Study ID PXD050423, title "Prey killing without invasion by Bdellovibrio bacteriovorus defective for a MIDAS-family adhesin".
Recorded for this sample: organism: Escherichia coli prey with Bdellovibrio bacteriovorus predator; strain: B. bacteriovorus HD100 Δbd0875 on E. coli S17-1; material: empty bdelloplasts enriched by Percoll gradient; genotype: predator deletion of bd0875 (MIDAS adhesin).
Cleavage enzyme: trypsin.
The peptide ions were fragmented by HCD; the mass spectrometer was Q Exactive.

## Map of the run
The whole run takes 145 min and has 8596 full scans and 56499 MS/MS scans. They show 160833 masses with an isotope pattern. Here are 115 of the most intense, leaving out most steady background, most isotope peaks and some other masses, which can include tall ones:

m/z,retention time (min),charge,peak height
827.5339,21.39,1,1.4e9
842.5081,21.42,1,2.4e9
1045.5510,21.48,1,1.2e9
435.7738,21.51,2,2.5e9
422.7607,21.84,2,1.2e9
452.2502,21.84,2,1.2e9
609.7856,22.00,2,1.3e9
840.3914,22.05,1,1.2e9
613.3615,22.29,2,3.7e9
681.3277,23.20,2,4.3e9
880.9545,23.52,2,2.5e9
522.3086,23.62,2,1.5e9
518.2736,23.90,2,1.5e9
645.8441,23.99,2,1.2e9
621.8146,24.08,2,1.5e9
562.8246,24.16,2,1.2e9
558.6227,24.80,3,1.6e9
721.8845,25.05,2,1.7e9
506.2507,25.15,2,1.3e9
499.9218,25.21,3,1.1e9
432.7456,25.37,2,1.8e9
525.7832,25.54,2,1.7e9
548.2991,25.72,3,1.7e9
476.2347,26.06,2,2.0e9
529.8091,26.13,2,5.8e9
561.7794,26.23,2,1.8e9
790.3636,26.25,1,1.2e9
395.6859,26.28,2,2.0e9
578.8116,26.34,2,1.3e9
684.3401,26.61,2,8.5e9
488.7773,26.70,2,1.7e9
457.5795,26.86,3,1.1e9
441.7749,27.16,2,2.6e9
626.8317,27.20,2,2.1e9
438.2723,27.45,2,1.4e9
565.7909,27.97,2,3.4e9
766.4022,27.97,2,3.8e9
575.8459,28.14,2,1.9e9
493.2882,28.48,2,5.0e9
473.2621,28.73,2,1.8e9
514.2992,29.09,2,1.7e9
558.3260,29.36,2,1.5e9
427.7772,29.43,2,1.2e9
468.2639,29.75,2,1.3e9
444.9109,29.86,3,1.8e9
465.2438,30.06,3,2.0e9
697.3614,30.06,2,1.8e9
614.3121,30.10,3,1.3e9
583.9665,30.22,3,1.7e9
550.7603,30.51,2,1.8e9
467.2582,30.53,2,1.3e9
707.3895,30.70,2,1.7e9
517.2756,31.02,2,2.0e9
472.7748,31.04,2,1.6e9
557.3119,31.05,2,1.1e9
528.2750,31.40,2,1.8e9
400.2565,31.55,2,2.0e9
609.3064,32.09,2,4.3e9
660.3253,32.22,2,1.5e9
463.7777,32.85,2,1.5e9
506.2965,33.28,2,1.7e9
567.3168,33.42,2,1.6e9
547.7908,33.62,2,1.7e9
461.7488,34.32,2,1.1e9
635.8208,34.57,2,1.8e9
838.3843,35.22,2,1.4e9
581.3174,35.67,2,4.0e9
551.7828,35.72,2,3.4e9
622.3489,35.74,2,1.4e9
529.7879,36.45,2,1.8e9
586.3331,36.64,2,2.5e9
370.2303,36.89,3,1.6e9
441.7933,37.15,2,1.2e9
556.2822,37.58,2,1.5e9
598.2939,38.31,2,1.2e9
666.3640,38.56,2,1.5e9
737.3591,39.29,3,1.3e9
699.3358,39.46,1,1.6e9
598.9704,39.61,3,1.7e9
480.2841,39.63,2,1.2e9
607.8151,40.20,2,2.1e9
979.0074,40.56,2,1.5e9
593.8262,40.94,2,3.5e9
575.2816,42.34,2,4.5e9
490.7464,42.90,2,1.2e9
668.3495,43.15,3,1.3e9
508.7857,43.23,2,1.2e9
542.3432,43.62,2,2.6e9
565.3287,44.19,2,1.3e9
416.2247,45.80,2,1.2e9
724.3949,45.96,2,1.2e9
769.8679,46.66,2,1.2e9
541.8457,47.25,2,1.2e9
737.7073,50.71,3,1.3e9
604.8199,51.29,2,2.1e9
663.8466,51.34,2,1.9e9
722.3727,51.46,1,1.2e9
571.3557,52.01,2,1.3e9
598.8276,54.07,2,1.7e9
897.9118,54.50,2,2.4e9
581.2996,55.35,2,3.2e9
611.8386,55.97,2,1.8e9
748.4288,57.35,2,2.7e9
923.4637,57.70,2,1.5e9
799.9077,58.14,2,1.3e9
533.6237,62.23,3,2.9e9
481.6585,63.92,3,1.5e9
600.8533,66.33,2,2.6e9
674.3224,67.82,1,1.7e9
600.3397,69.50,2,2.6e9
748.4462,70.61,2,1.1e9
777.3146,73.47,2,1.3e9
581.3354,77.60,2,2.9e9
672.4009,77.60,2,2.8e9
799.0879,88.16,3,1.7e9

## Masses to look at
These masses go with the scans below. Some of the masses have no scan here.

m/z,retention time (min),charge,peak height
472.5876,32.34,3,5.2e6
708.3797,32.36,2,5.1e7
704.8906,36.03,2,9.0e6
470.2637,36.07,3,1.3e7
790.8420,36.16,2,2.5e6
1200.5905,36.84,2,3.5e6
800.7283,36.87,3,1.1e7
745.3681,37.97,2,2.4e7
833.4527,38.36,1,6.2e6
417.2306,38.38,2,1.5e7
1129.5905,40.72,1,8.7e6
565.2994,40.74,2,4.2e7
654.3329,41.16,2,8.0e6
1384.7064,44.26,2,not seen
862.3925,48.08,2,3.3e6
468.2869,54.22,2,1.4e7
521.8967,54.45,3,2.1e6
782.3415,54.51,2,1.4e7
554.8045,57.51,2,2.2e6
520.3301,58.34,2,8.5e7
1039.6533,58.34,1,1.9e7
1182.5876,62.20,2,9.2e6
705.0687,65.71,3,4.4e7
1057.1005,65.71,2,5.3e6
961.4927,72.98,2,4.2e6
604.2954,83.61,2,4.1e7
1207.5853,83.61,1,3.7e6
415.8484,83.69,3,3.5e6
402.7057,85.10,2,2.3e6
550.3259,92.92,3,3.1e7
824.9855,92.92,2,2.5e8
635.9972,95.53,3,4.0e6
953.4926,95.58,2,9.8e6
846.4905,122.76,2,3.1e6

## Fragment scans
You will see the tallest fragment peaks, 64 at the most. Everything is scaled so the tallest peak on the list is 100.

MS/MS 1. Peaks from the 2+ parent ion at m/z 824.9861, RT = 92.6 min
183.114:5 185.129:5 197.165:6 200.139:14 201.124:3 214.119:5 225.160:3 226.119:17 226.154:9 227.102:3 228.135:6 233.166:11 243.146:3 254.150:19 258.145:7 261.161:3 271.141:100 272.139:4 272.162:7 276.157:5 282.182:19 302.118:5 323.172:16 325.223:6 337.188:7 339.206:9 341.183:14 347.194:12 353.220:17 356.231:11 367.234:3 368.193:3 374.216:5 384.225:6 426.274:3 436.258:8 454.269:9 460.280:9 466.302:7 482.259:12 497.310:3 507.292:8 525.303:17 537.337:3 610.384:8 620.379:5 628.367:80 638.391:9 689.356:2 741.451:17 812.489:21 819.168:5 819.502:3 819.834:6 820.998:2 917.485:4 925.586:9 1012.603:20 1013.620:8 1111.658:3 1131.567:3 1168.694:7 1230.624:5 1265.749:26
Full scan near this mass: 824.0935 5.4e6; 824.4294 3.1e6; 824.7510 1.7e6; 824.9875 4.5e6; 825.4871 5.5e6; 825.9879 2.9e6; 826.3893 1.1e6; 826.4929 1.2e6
Annotated peaks:
- y2, 276.16
- y3, 347.19
- y4, 460.28
- y6, 628.37
- y7, 741.45
- y8, 812.49
- y10, 1012.60
- y12, 1168.69
- y13, 1265.75
- b3, 271.14
- b4, 384.23
- y2-H2O, 258.15
- a3, 243.15
- a4, 356.23
- internal SI-H2O, 183.11
- internal IA, 185.13
- internal NL-CO, 200.14
- internal SI, 201.12
- internal VN, 214.12
- internal NL, 228.14
- internal PGV, 254.15
- internal SIA, 272.16
- internal ALP, 282.18
- internal PGVS, 341.18
- internal ALPA, 353.22
- internal LPGV, 367.23
- internal PGVSI, 454.27
- internal PALAE, 482.26
- internal PGVSIA, 525.30
Shortlist:
  GVNLPGVSIALPALAEK (very strong)

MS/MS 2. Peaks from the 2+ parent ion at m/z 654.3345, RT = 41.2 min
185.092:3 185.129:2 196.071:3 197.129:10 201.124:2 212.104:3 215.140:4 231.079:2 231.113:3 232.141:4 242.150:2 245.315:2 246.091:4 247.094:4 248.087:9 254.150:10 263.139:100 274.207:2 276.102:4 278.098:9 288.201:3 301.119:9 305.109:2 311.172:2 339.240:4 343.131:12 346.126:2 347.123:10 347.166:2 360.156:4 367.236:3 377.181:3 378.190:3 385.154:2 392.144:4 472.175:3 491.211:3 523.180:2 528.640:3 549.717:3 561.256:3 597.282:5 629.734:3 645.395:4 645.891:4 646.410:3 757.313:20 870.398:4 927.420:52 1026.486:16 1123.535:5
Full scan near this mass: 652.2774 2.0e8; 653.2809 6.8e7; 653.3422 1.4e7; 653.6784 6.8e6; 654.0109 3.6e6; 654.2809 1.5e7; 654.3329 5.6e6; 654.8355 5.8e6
Annotated peaks:
- y5, 597.28
- y6, 757.31
- y7, 870.40
- y8, 927.42
- y9, 1026.49
- y10, 1123.54
- b2, 185.13
- internal PVG, 254.15
- internal PVGL, 367.24
Shortlist:
  LAPVGLC[+57.0215]GMYAR (very strong)

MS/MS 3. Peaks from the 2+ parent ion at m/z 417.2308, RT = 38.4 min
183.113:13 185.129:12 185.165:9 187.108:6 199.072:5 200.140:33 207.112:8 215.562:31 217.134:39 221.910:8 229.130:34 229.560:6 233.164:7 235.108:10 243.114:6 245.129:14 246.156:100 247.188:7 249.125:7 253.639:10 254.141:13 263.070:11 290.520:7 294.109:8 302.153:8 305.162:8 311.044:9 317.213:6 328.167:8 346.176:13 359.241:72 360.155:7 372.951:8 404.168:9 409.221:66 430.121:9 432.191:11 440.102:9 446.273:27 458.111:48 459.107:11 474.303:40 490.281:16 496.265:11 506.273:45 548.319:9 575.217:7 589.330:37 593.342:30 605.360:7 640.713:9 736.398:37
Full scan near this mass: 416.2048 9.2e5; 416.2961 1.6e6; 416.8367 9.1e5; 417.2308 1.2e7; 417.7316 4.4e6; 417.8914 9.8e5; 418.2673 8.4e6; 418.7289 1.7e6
Annotated peaks:
- y4, 474.30
- y5, 589.33
- y6, 736.40
- b2, 245.13
- b3, 360.16
- a2, 217.13
Shortlist:
  PFDVSIR (strong)

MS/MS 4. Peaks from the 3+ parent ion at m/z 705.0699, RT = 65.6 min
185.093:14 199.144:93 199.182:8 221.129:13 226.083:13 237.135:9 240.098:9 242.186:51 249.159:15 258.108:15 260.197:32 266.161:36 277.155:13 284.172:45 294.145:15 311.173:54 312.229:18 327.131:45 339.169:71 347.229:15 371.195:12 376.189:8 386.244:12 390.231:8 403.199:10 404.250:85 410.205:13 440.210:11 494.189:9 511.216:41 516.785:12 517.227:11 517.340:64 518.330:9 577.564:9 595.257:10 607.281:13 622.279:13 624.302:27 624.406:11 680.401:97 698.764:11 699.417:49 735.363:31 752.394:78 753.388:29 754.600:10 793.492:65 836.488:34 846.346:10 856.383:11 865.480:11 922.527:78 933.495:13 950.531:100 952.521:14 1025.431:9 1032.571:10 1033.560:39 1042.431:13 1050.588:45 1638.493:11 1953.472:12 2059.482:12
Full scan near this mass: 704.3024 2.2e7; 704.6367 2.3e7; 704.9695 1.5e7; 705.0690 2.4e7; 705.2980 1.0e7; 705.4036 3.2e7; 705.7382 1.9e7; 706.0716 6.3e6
Annotated peaks:
- y2, 260.20
- y3, 347.23
- y4, 404.25
- y5, 517.34
- y6, 680.40
- y7, 793.49
- y8, 922.53
- y9, 1050.59
- b2, 199.14
- b3, 312.23
- b6, 624.41
- b8, 836.49
- b9, 950.53
- y2-H2O, 242.19
- y4-H2O, 386.24
- y9-H2O, 1032.57
- y9-NH3, 1033.56
- y9-H2O²⁺, 516.79
- b9-NH3, 933.50
- internal PS, 185.09
- internal QE-H2O, 240.10
- internal LY-CO, 249.16
- internal QE, 258.11
- internal LY, 277.16
- internal PDN, 327.13
- internal IQE, 371.20
- internal PSPDN, 511.22
- internal PSPDNI, 624.30
Shortlist:
  VVIKPSPDNIQELYLGSLK (very strong)

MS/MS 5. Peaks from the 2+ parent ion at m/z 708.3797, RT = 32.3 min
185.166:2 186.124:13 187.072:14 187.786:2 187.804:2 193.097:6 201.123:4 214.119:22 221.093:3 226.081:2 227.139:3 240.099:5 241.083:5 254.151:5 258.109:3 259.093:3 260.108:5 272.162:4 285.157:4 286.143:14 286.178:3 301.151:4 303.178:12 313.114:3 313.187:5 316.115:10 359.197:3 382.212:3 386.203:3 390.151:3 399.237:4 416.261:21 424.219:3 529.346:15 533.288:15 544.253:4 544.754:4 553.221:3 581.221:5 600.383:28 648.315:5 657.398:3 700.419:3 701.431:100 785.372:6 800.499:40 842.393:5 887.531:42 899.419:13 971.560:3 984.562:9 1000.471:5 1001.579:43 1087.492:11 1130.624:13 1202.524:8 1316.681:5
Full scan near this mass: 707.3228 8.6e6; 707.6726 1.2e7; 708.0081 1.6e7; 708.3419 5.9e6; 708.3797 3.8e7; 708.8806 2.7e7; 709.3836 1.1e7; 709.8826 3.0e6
Annotated peaks:
- y2, 303.18
- y3, 416.26
- y4, 529.35
- y5, 600.38
- y6, 701.43
- y7, 800.50
- y8, 887.53
- y9, 1001.58
- y10, 1130.62
- y12, 1316.68
- b3, 286.14
- y3-NH3, 399.24
- internal GE, 187.07
- internal VT, 201.12
- internal EE-H2O, 241.08
- internal EE, 259.09
- internal TAI, 286.18
- internal NSV, 301.15
- internal GEE, 316.12
Shortlist:
  VGEENSVTAIIQR (very strong)
Apparently also in the isolation window: TAVNVIGYTDSTGGHDLNMR, 3+, precursor 707.67. Ions: b3 272.16, b4 386.20, y4 533.29, y5 648.32, y6 785.37, y7 842.39, y8 899.42, y10 1087.49, y11 1202.52

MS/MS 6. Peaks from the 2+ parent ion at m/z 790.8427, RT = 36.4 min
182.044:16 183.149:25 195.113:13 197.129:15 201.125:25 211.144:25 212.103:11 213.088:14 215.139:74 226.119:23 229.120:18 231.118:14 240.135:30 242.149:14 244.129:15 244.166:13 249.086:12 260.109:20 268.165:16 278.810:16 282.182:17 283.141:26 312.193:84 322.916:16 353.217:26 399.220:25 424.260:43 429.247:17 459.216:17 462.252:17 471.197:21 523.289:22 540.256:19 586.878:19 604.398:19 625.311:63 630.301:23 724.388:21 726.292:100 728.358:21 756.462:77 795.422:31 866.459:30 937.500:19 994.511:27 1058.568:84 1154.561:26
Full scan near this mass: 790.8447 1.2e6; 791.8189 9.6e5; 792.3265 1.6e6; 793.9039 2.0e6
Annotated peaks:
- y4, 462.25
- y5, 625.31
- y6, 724.39
- y7, 795.42
- y8, 866.46
- y9, 937.50
- y10, 994.51
- y11, 1154.56
Shortlist:
  YDM[+15.9949]C[+57.0215]GAAAVYGVMR via the M+1 peak (very strong)

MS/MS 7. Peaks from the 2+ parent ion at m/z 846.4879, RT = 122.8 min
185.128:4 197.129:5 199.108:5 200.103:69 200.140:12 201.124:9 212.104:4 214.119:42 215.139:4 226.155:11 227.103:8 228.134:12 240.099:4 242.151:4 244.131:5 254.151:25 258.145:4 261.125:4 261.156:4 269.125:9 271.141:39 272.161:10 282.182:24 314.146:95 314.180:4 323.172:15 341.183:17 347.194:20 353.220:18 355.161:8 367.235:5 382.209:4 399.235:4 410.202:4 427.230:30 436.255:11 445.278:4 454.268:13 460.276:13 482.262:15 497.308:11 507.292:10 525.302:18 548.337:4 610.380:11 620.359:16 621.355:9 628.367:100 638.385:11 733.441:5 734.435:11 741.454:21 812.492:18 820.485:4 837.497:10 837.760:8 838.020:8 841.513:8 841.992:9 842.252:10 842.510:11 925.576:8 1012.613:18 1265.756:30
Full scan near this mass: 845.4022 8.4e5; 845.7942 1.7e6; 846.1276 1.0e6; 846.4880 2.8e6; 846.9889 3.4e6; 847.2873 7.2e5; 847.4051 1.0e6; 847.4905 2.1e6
Compared with scan 1, the neutral mass is about 43.00 Da heavier. Recurring here: that scan's y3, y4, y6, y7, y8, y10 and y13. Shifted by that mass: scan 1's b3 to 314.15, b4 to 427.23.
Annotated peaks:
- y3, 347.19
- y4, 460.28
- y6, 628.37
- y7, 741.45
- y8, 812.49
- y9, 925.58
- y10, 1012.61
- y13, 1265.76
- b2, 200.10
- b3, 314.15
- b4, 427.23
- y2-H2O, 258.15
- b4-NH3, 410.20
- a4, 399.24
- precursor-H2O²⁺, 837.50
- internal IA, 185.13
- internal NL-CO, 200.14
- internal SI, 201.12
- internal VN, 214.12
- internal NL, 228.13
- internal GVS, 244.13
- internal PGV, 254.15
- internal SIA, 272.16
- internal ALP, 282.18
- internal PGVS, 341.18
- internal ALPA, 353.22
- internal LPGV, 367.24
- internal NLPG, 382.21
- internal PGVSI, 454.27
- internal PALAE, 482.26
- internal PGVSIA, 525.30
Shortlist:
  [+43.0058]-GVNLPGVSIALPALAEK (strong)

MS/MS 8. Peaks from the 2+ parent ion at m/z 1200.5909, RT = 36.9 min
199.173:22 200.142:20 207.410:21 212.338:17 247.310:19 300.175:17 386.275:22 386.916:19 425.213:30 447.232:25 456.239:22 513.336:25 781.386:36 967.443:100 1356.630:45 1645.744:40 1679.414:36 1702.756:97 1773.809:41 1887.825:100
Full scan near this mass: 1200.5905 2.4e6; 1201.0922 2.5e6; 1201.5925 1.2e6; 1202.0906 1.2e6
Annotated peaks:
- y3, 425.21
- y6, 781.39
- y8, 967.44
- y11, 1356.63
- y14, 1645.74
- y15, 1702.76
- y16, 1773.81
- y17, 1887.83
- b2, 200.14
- b5, 513.34
Shortlist:
  KATIVNAGSSDFLEGEQVEYSR (strong)

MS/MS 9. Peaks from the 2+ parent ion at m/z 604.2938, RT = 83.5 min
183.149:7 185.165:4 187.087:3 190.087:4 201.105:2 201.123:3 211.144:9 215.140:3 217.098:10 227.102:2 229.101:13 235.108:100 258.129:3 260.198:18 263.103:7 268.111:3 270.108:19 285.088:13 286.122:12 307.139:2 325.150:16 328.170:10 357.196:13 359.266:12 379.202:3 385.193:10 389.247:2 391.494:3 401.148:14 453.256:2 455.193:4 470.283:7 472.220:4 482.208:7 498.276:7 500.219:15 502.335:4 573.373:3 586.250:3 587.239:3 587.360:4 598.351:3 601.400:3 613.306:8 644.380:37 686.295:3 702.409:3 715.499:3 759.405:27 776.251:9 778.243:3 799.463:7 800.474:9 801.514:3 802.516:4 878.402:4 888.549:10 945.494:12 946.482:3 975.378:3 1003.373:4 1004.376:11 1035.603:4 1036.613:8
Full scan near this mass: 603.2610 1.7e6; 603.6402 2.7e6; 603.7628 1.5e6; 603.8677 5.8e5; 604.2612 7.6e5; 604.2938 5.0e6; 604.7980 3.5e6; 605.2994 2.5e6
Annotated peaks:
- y2, 260.20
- y3, 359.27
- y5, 587.36
- y6, 644.38
- y7, 759.41
- y8, 945.49
- b2, 263.10
- a2, 235.11
- internal DGP, 270.11
- internal GPM, 286.12
- internal PMV, 328.17
- internal GPMV, 385.19
- internal DGPM, 401.15
Shortlist:
  DFWDGPMVIK (very strong)

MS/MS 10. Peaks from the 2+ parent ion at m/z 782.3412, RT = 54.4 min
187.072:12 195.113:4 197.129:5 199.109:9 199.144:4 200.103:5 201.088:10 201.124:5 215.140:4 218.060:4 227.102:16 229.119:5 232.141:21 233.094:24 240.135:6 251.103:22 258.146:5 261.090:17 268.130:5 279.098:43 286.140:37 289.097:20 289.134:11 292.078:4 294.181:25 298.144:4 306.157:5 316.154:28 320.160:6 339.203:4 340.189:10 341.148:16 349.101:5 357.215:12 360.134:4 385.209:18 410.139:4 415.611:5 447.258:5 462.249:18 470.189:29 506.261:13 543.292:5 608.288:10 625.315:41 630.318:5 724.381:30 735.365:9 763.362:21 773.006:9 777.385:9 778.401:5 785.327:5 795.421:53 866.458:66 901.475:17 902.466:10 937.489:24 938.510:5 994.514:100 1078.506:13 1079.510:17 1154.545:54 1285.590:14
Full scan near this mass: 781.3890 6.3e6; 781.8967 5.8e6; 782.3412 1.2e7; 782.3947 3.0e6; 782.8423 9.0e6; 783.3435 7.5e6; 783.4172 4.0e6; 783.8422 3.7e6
Annotated peaks:
- y2, 306.16
- y4, 462.25
- y5, 625.32
- y6, 724.38
- y7, 795.42
- y8, 866.46
- y9, 937.49
- y10, 994.51
- y11, 1154.55
- y12, 1285.59
- b2, 279.10
- b3, 410.14
- y2-NH3, 289.13
- y5-NH3, 608.29
- y7-NH3, 778.40
- b2-H2O, 261.09
- a2, 251.10
- internal GAA, 200.10
- internal C[+57.0215]G, 218.06
- internal C[+57.0215]GA, 289.10
- internal MC[+57.0215], 292.08
- internal VYG, 320.16
- internal MC[+57.0215]G, 349.10
- internal C[+57.0215]GAA, 360.13
Shortlist:
  YDMC[+57.0215]GAAAVYGVMR (very strong)
Apparently also in the isolation window: EGVVVPPVPDQEPEA, 2+, precursor 781.39. Ions: b2 187.07, b3 286.14, b4 385.21, y7 785.33, y10 1078.51

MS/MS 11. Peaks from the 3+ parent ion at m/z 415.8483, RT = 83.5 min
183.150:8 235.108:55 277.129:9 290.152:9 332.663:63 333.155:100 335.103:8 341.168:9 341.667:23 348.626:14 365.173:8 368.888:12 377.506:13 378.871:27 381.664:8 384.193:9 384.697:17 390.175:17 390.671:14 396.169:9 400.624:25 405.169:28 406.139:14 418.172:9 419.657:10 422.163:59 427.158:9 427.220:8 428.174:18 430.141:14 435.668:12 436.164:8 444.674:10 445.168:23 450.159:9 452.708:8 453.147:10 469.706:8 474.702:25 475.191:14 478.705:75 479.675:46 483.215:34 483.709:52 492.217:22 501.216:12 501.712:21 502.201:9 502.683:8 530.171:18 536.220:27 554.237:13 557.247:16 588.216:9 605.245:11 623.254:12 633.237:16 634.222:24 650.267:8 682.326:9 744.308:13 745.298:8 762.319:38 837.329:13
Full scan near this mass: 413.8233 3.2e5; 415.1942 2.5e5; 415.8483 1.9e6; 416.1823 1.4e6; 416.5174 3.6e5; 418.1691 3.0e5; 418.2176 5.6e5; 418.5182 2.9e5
Annotated peaks: none made
Shortlist: none found

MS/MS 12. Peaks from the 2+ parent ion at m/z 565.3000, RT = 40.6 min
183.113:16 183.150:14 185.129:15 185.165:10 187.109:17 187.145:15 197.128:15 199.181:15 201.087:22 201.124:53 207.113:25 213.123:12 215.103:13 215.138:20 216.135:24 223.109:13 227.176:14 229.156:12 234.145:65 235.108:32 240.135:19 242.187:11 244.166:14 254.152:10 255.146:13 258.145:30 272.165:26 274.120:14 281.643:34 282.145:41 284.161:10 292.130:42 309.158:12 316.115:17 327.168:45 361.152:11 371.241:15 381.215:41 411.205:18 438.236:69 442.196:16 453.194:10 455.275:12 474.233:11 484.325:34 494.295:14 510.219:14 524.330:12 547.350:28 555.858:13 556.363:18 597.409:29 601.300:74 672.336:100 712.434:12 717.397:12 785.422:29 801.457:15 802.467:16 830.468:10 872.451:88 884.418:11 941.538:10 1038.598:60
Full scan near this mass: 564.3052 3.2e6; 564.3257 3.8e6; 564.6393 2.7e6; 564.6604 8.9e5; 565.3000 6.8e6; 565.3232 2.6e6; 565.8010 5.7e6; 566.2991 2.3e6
Annotated peaks:
- y2, 234.15
- y3, 381.22
- y4, 438.24
- y5, 601.30
- y6, 672.34
- y7, 785.42
- y8, 872.45
- b3, 258.15
- y2-H2O, 216.14
- b3-H2O, 240.14
- b4-H2O, 327.17
- internal AYG, 292.13
Shortlist:
  SGISIAYGFSK (very strong)

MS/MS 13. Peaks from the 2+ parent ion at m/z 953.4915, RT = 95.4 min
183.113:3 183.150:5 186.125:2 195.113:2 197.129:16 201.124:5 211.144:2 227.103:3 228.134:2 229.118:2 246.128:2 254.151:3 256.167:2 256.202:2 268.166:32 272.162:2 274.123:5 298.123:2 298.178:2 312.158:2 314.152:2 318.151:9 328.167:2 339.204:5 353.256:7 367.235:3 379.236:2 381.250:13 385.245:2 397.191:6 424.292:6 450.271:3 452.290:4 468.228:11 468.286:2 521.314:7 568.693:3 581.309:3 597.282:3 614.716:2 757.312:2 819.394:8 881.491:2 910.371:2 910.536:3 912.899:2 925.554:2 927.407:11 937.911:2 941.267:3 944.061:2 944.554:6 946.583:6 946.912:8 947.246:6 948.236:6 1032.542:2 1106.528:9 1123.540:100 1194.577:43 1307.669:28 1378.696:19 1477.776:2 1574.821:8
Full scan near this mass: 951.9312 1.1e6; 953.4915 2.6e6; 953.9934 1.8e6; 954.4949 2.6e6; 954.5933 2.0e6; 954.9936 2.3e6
Compared with scan 2, the neutral mass is about 598.31 Da heavier. The peaks in common include that scan's y5, y6 and y10.
Annotated peaks:
- y5, 597.28
- y6, 757.31
- y10, 1123.54
- y11, 1194.58
- y12, 1307.67
- y13, 1378.70
- y14, 1477.78
- y15, 1574.82
- b2, 201.12
- b2-H2O, 183.11
- b3-H2O, 314.15
- b6-H2O, 581.31
- internal PV, 197.13
- internal LC[+57.0215]-CO, 246.13
- internal PVG, 254.15
- internal ALA, 256.17
- internal PVA, 268.17
- internal LC[+57.0215], 274.12
- internal MPV, 328.17
- internal PVGL, 367.24
- internal PVAL, 381.25
- internal PVALA, 452.29
Shortlist:
  LSMPVALAPVGLC[+57.0215]GMYAR (very strong)

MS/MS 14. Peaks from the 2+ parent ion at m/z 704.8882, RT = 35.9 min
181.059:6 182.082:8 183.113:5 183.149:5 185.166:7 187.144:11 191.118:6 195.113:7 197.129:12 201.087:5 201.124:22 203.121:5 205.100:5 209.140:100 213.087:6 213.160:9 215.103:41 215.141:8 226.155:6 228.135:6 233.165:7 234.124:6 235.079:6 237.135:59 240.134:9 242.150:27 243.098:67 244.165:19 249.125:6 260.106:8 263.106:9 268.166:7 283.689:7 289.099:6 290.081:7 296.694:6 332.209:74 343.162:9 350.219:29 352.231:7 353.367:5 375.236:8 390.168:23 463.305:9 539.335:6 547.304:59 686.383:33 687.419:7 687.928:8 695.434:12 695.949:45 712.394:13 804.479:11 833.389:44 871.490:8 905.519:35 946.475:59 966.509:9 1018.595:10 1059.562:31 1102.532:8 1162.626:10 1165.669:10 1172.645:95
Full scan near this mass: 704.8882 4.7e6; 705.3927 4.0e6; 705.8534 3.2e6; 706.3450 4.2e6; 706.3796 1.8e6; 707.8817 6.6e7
Annotated peaks:
- y5, 547.30
- y9, 833.39
- y10, 946.48
- y11, 1059.56
- y12, 1172.65
- b2, 237.14
- b3, 350.22
- b4, 463.31
- b3-H2O, 332.21
- a2, 209.14
- internal VL-CO, 185.17
- internal VL, 213.16
- internal IGG, 228.14
- internal GAM, 260.11
Shortlist:
  HVLIIGGGDGAMLR (strong)

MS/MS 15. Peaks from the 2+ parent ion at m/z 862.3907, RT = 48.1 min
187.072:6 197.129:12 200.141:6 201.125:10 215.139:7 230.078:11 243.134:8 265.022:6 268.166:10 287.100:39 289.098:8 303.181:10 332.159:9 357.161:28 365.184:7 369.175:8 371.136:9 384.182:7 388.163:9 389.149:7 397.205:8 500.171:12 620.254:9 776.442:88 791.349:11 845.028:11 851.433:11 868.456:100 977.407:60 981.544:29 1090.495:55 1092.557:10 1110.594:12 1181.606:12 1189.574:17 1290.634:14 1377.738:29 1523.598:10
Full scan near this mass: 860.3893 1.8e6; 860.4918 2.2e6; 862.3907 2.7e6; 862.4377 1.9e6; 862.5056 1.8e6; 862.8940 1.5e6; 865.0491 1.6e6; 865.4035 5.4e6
Annotated peaks:
- y6, 791.35
- y8, 977.41
- y9, 1090.50
- y10, 1189.57
- y11, 1290.63
- b2, 230.08
- b3, 287.10
- internal C[+57.0215]QV, 388.16
Shortlist:
  DNGFTVLDAC[+57.0215]QVNDR (very strong)

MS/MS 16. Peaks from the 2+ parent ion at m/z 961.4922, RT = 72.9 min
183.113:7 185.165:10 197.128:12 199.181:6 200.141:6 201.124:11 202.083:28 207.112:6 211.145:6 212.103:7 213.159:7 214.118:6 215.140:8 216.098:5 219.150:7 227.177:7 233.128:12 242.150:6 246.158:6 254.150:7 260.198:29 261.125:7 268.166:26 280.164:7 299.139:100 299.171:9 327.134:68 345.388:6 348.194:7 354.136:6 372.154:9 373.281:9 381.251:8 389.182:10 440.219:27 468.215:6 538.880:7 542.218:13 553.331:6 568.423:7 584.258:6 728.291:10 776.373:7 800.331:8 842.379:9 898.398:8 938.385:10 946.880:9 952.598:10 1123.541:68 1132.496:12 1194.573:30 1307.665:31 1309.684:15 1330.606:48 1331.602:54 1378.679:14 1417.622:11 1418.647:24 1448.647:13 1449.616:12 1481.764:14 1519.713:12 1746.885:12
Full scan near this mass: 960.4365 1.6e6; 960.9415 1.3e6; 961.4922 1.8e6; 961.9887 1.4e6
Against scan 13, this peptide measures about 16.00 Da heavier. Recurring here: that scan's b2, y10, y11, y12 and y13.
Annotated peaks:
- y2, 246.16
- y10, 1123.54
- y11, 1194.57
- y12, 1307.67
- y13, 1378.68
- b2, 201.12
- b2-H2O, 183.11
Shortlist:
  LSM[+15.9949]PVALAPVGLC[+57.0215]GMYAR (strong)

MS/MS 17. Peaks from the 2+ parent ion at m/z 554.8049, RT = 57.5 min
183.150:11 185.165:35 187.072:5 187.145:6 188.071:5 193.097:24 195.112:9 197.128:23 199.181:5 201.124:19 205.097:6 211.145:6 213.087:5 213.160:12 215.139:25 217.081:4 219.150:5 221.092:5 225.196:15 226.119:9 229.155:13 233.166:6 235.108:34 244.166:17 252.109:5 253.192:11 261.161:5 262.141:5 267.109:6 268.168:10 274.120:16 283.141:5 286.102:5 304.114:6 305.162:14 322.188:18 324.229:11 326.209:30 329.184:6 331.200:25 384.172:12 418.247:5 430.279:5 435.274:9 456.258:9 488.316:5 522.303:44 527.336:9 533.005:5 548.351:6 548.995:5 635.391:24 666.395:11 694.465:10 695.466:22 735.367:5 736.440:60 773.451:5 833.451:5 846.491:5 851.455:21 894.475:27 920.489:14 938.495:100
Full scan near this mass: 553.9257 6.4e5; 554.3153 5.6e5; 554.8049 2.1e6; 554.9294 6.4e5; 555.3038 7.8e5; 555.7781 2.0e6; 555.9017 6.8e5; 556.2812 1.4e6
Annotated peaks:
- y2, 322.19
- y3, 435.27
- y4, 522.30
- y5, 635.39
- y6, 736.44
- y7, 851.46
- y8, 938.50
- y2-NH3, 305.16
- y3-NH3, 418.25
- y7-H2O, 833.45
- y8-H2O, 920.49
- internal SDT-H2O, 286.10
- internal SDT, 304.11
Shortlist:
  AVSDTLSLFR (very strong)

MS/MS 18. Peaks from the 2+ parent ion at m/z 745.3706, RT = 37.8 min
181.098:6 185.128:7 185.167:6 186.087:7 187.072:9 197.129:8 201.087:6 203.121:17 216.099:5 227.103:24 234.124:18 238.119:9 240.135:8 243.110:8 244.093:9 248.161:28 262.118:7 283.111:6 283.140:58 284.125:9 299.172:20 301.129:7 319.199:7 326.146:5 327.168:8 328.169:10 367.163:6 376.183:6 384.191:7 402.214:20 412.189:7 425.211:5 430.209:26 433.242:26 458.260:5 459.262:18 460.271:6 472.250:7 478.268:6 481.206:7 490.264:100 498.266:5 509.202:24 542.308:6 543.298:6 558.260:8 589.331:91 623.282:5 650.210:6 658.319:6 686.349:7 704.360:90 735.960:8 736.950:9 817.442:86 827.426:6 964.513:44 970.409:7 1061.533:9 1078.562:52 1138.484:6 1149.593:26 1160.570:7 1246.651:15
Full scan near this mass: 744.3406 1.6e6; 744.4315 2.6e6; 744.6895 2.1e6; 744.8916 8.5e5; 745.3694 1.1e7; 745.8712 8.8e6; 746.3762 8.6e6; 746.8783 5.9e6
Annotated peaks:
- y2, 248.16
- y3, 319.20
- y5, 433.24
- y6, 490.26
- y7, 589.33
- y8, 704.36
- y9, 817.44
- y10, 964.51
- y11, 1078.56
- y12, 1149.59
- y13, 1246.65
- b3, 244.09
- b5, 412.19
- y6-H2O, 472.25
- y8-H2O, 686.35
- y11-NH3, 1061.53
- b6-NH3, 509.20
- a3, 216.10
- a5, 384.19
- internal AN, 186.09
- internal GE, 187.07
- internal EP, 227.10
- internal NF-CO, 234.12
- internal GGGA, 243.11
- internal NF, 262.12
- internal PAN, 283.14
- internal GEP, 284.13
- internal PANF, 430.21
- internal PANFL, 543.30
- internal PANFLD, 658.32
Shortlist:
  GGEPANFLDVGGGATK (very strong)

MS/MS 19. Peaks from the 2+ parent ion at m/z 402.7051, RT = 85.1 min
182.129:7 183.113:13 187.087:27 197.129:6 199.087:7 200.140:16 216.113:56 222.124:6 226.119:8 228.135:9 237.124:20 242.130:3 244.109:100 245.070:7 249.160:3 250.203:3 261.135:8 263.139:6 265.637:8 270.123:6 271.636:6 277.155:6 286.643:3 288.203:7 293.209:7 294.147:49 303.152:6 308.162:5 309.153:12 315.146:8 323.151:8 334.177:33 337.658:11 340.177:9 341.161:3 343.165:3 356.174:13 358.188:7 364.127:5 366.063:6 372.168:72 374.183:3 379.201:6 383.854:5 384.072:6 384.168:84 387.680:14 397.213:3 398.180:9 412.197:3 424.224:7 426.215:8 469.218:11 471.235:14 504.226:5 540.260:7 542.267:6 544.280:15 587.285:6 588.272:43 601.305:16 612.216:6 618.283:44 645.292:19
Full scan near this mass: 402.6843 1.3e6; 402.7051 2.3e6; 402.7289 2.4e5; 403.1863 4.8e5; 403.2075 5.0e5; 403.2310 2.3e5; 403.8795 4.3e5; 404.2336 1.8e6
Annotated peaks:
- y2, 237.12
- y3, 334.18
- b2, 244.11
- b3, 372.17
- b4, 471.24
- y5-NH3, 544.28
- a2, 216.11
Shortlist:
  GWQVPAF (strong)

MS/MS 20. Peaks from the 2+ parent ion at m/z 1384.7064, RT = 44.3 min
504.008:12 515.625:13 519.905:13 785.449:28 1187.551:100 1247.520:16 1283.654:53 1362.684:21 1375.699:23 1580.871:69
Annotated peaks:
- y7, 785.45
- y12, 1283.65
- y15, 1580.87
- b11, 1187.55
- precursor-NH3²⁺, 1375.70
Shortlist:
  LGNTRPC[+57.0215]TTADLALPGSQEPAEVTLR via the M+1 peak (weak)

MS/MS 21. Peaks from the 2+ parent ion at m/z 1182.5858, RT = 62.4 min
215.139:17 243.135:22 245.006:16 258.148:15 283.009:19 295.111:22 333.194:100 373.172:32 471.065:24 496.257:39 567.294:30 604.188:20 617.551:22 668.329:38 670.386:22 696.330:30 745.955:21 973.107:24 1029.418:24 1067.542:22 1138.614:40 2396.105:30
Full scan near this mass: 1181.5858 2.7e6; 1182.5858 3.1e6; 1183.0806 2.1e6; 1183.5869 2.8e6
Annotated peaks: none made
Shortlist: unassigned

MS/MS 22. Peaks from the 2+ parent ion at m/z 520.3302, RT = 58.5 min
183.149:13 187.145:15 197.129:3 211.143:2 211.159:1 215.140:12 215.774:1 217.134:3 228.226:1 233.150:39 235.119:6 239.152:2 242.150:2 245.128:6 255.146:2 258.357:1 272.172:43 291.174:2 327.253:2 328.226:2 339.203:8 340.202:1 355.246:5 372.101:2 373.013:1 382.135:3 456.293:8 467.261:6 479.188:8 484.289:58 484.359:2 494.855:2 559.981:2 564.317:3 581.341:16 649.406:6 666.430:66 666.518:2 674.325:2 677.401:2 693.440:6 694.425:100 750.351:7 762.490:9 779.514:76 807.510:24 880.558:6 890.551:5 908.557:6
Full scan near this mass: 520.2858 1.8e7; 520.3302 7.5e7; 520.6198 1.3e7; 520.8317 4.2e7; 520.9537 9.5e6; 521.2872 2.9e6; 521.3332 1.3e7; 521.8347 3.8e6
Annotated peaks:
- y2, 233.15
- b3, 355.25
- b4, 484.29
- b5, 581.34
- b5²⁺, 291.17
- b6, 694.43
- b7, 807.51
- b8, 908.56
- y2-H2O, 215.14
- y3-H2O, 328.23
- b2-NH3, 239.15
- b4-NH3, 467.26
- b5-NH3, 564.32
- b6-NH3, 677.40
- b6-NH3²⁺, 339.20
- b8-H2O, 890.55
- a3, 327.25
- a4, 456.29
- a6, 666.43
- a7, 779.51
- a8, 880.56
- internal PL-CO, 183.15
- internal PL, 211.14
Shortlist:
  RVVEPLITL (very strong)

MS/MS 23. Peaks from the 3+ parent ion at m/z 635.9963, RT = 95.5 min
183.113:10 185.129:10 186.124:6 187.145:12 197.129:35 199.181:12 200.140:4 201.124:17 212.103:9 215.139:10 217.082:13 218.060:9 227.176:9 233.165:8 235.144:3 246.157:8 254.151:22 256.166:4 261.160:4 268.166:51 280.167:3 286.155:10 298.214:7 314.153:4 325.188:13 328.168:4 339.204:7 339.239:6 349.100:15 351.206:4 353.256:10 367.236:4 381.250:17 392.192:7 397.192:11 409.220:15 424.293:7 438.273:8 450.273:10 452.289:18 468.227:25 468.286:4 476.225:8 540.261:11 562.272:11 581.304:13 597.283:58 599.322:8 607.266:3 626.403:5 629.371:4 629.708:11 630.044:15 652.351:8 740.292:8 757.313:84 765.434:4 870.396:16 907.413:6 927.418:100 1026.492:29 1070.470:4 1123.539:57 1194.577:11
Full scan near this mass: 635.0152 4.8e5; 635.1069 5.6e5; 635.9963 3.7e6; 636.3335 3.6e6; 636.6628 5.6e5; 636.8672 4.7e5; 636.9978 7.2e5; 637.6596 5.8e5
Same neutral mass as scan 13, at another charge and at about the same time. The peaks in common include scan 13's b2, y5, y6, y10 and y11.
Annotated peaks:
- y2, 246.16
- y3, 409.22
- y4, 540.26
- y5, 597.28
- y6, 757.31
- y7, 870.40
- y8, 927.42
- y9, 1026.49
- y10, 1123.54
- y10²⁺, 562.27
- y11, 1194.58
- b2, 201.12
- b6, 599.32
- y3-NH3, 392.19
- y6-NH3, 740.29
- b2-H2O, 183.11
- b3-H2O, 314.15
- b8-H2O, 765.43
- internal AL, 185.13
- internal PV, 197.13
- internal C[+57.0215]G, 218.06
- internal PVG, 254.15
- internal ALA, 256.17
- internal PVA, 268.17
- internal APVG, 325.19
- internal MPV, 328.17
- internal C[+57.0215]GM, 349.10
- internal PVGL, 367.24
- internal PVAL, 381.25
- internal PVALA, 452.29
Shortlist:
  LSMPVALAPVGLC[+57.0215]GMYAR (very strong)

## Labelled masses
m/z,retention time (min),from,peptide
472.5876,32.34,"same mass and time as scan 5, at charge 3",VGEENSVTAIIQR
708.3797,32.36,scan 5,VGEENSVTAIIQR
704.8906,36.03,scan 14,HVLIIGGGDGAMLR
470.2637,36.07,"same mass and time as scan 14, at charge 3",HVLIIGGGDGAMLR
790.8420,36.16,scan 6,YDM[+15.9949]C[+57.0215]GAAAVYGVMR via the M+1 peak
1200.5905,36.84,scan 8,KATIVNAGSSDFLEGEQVEYSR
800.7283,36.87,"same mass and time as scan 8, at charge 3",KATIVNAGSSDFLEGEQVEYSR
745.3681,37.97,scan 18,GGEPANFLDVGGGATK
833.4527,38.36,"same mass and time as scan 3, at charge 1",PFDVSIR
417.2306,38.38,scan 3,PFDVSIR
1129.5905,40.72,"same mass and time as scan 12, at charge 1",SGISIAYGFSK
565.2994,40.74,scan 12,SGISIAYGFSK
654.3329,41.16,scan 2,LAPVGLC[+57.0215]GMYAR
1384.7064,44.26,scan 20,LGNTRPC[+57.0215]TTADLALPGSQEPAEVTLR via the M+1 peak (uncertain)
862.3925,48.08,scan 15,DNGFTVLDAC[+57.0215]QVNDR
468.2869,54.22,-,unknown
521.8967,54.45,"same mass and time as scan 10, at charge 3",YDMC[+57.0215]GAAAVYGVMR
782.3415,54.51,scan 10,YDMC[+57.0215]GAAAVYGVMR
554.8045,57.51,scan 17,AVSDTLSLFR
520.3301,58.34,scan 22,RVVEPLITL
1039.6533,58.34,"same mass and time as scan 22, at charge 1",RVVEPLITL
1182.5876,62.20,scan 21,unknown
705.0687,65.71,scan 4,VVIKPSPDNIQELYLGSLK
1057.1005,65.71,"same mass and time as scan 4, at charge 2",VVIKPSPDNIQELYLGSLK
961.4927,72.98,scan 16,LSM[+15.9949]PVALAPVGLC[+57.0215]GMYAR
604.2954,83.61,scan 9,DFWDGPMVIK
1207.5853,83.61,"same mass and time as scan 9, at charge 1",DFWDGPMVIK
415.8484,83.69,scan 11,unknown
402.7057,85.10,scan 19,GWQVPAF
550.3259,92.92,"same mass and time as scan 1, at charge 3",GVNLPGVSIALPALAEK
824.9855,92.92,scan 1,GVNLPGVSIALPALAEK
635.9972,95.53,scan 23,LSMPVALAPVGLC[+57.0215]GMYAR
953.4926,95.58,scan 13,LSMPVALAPVGLC[+57.0215]GMYAR
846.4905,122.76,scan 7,[+43.0058]-GVNLPGVSIALPALAEK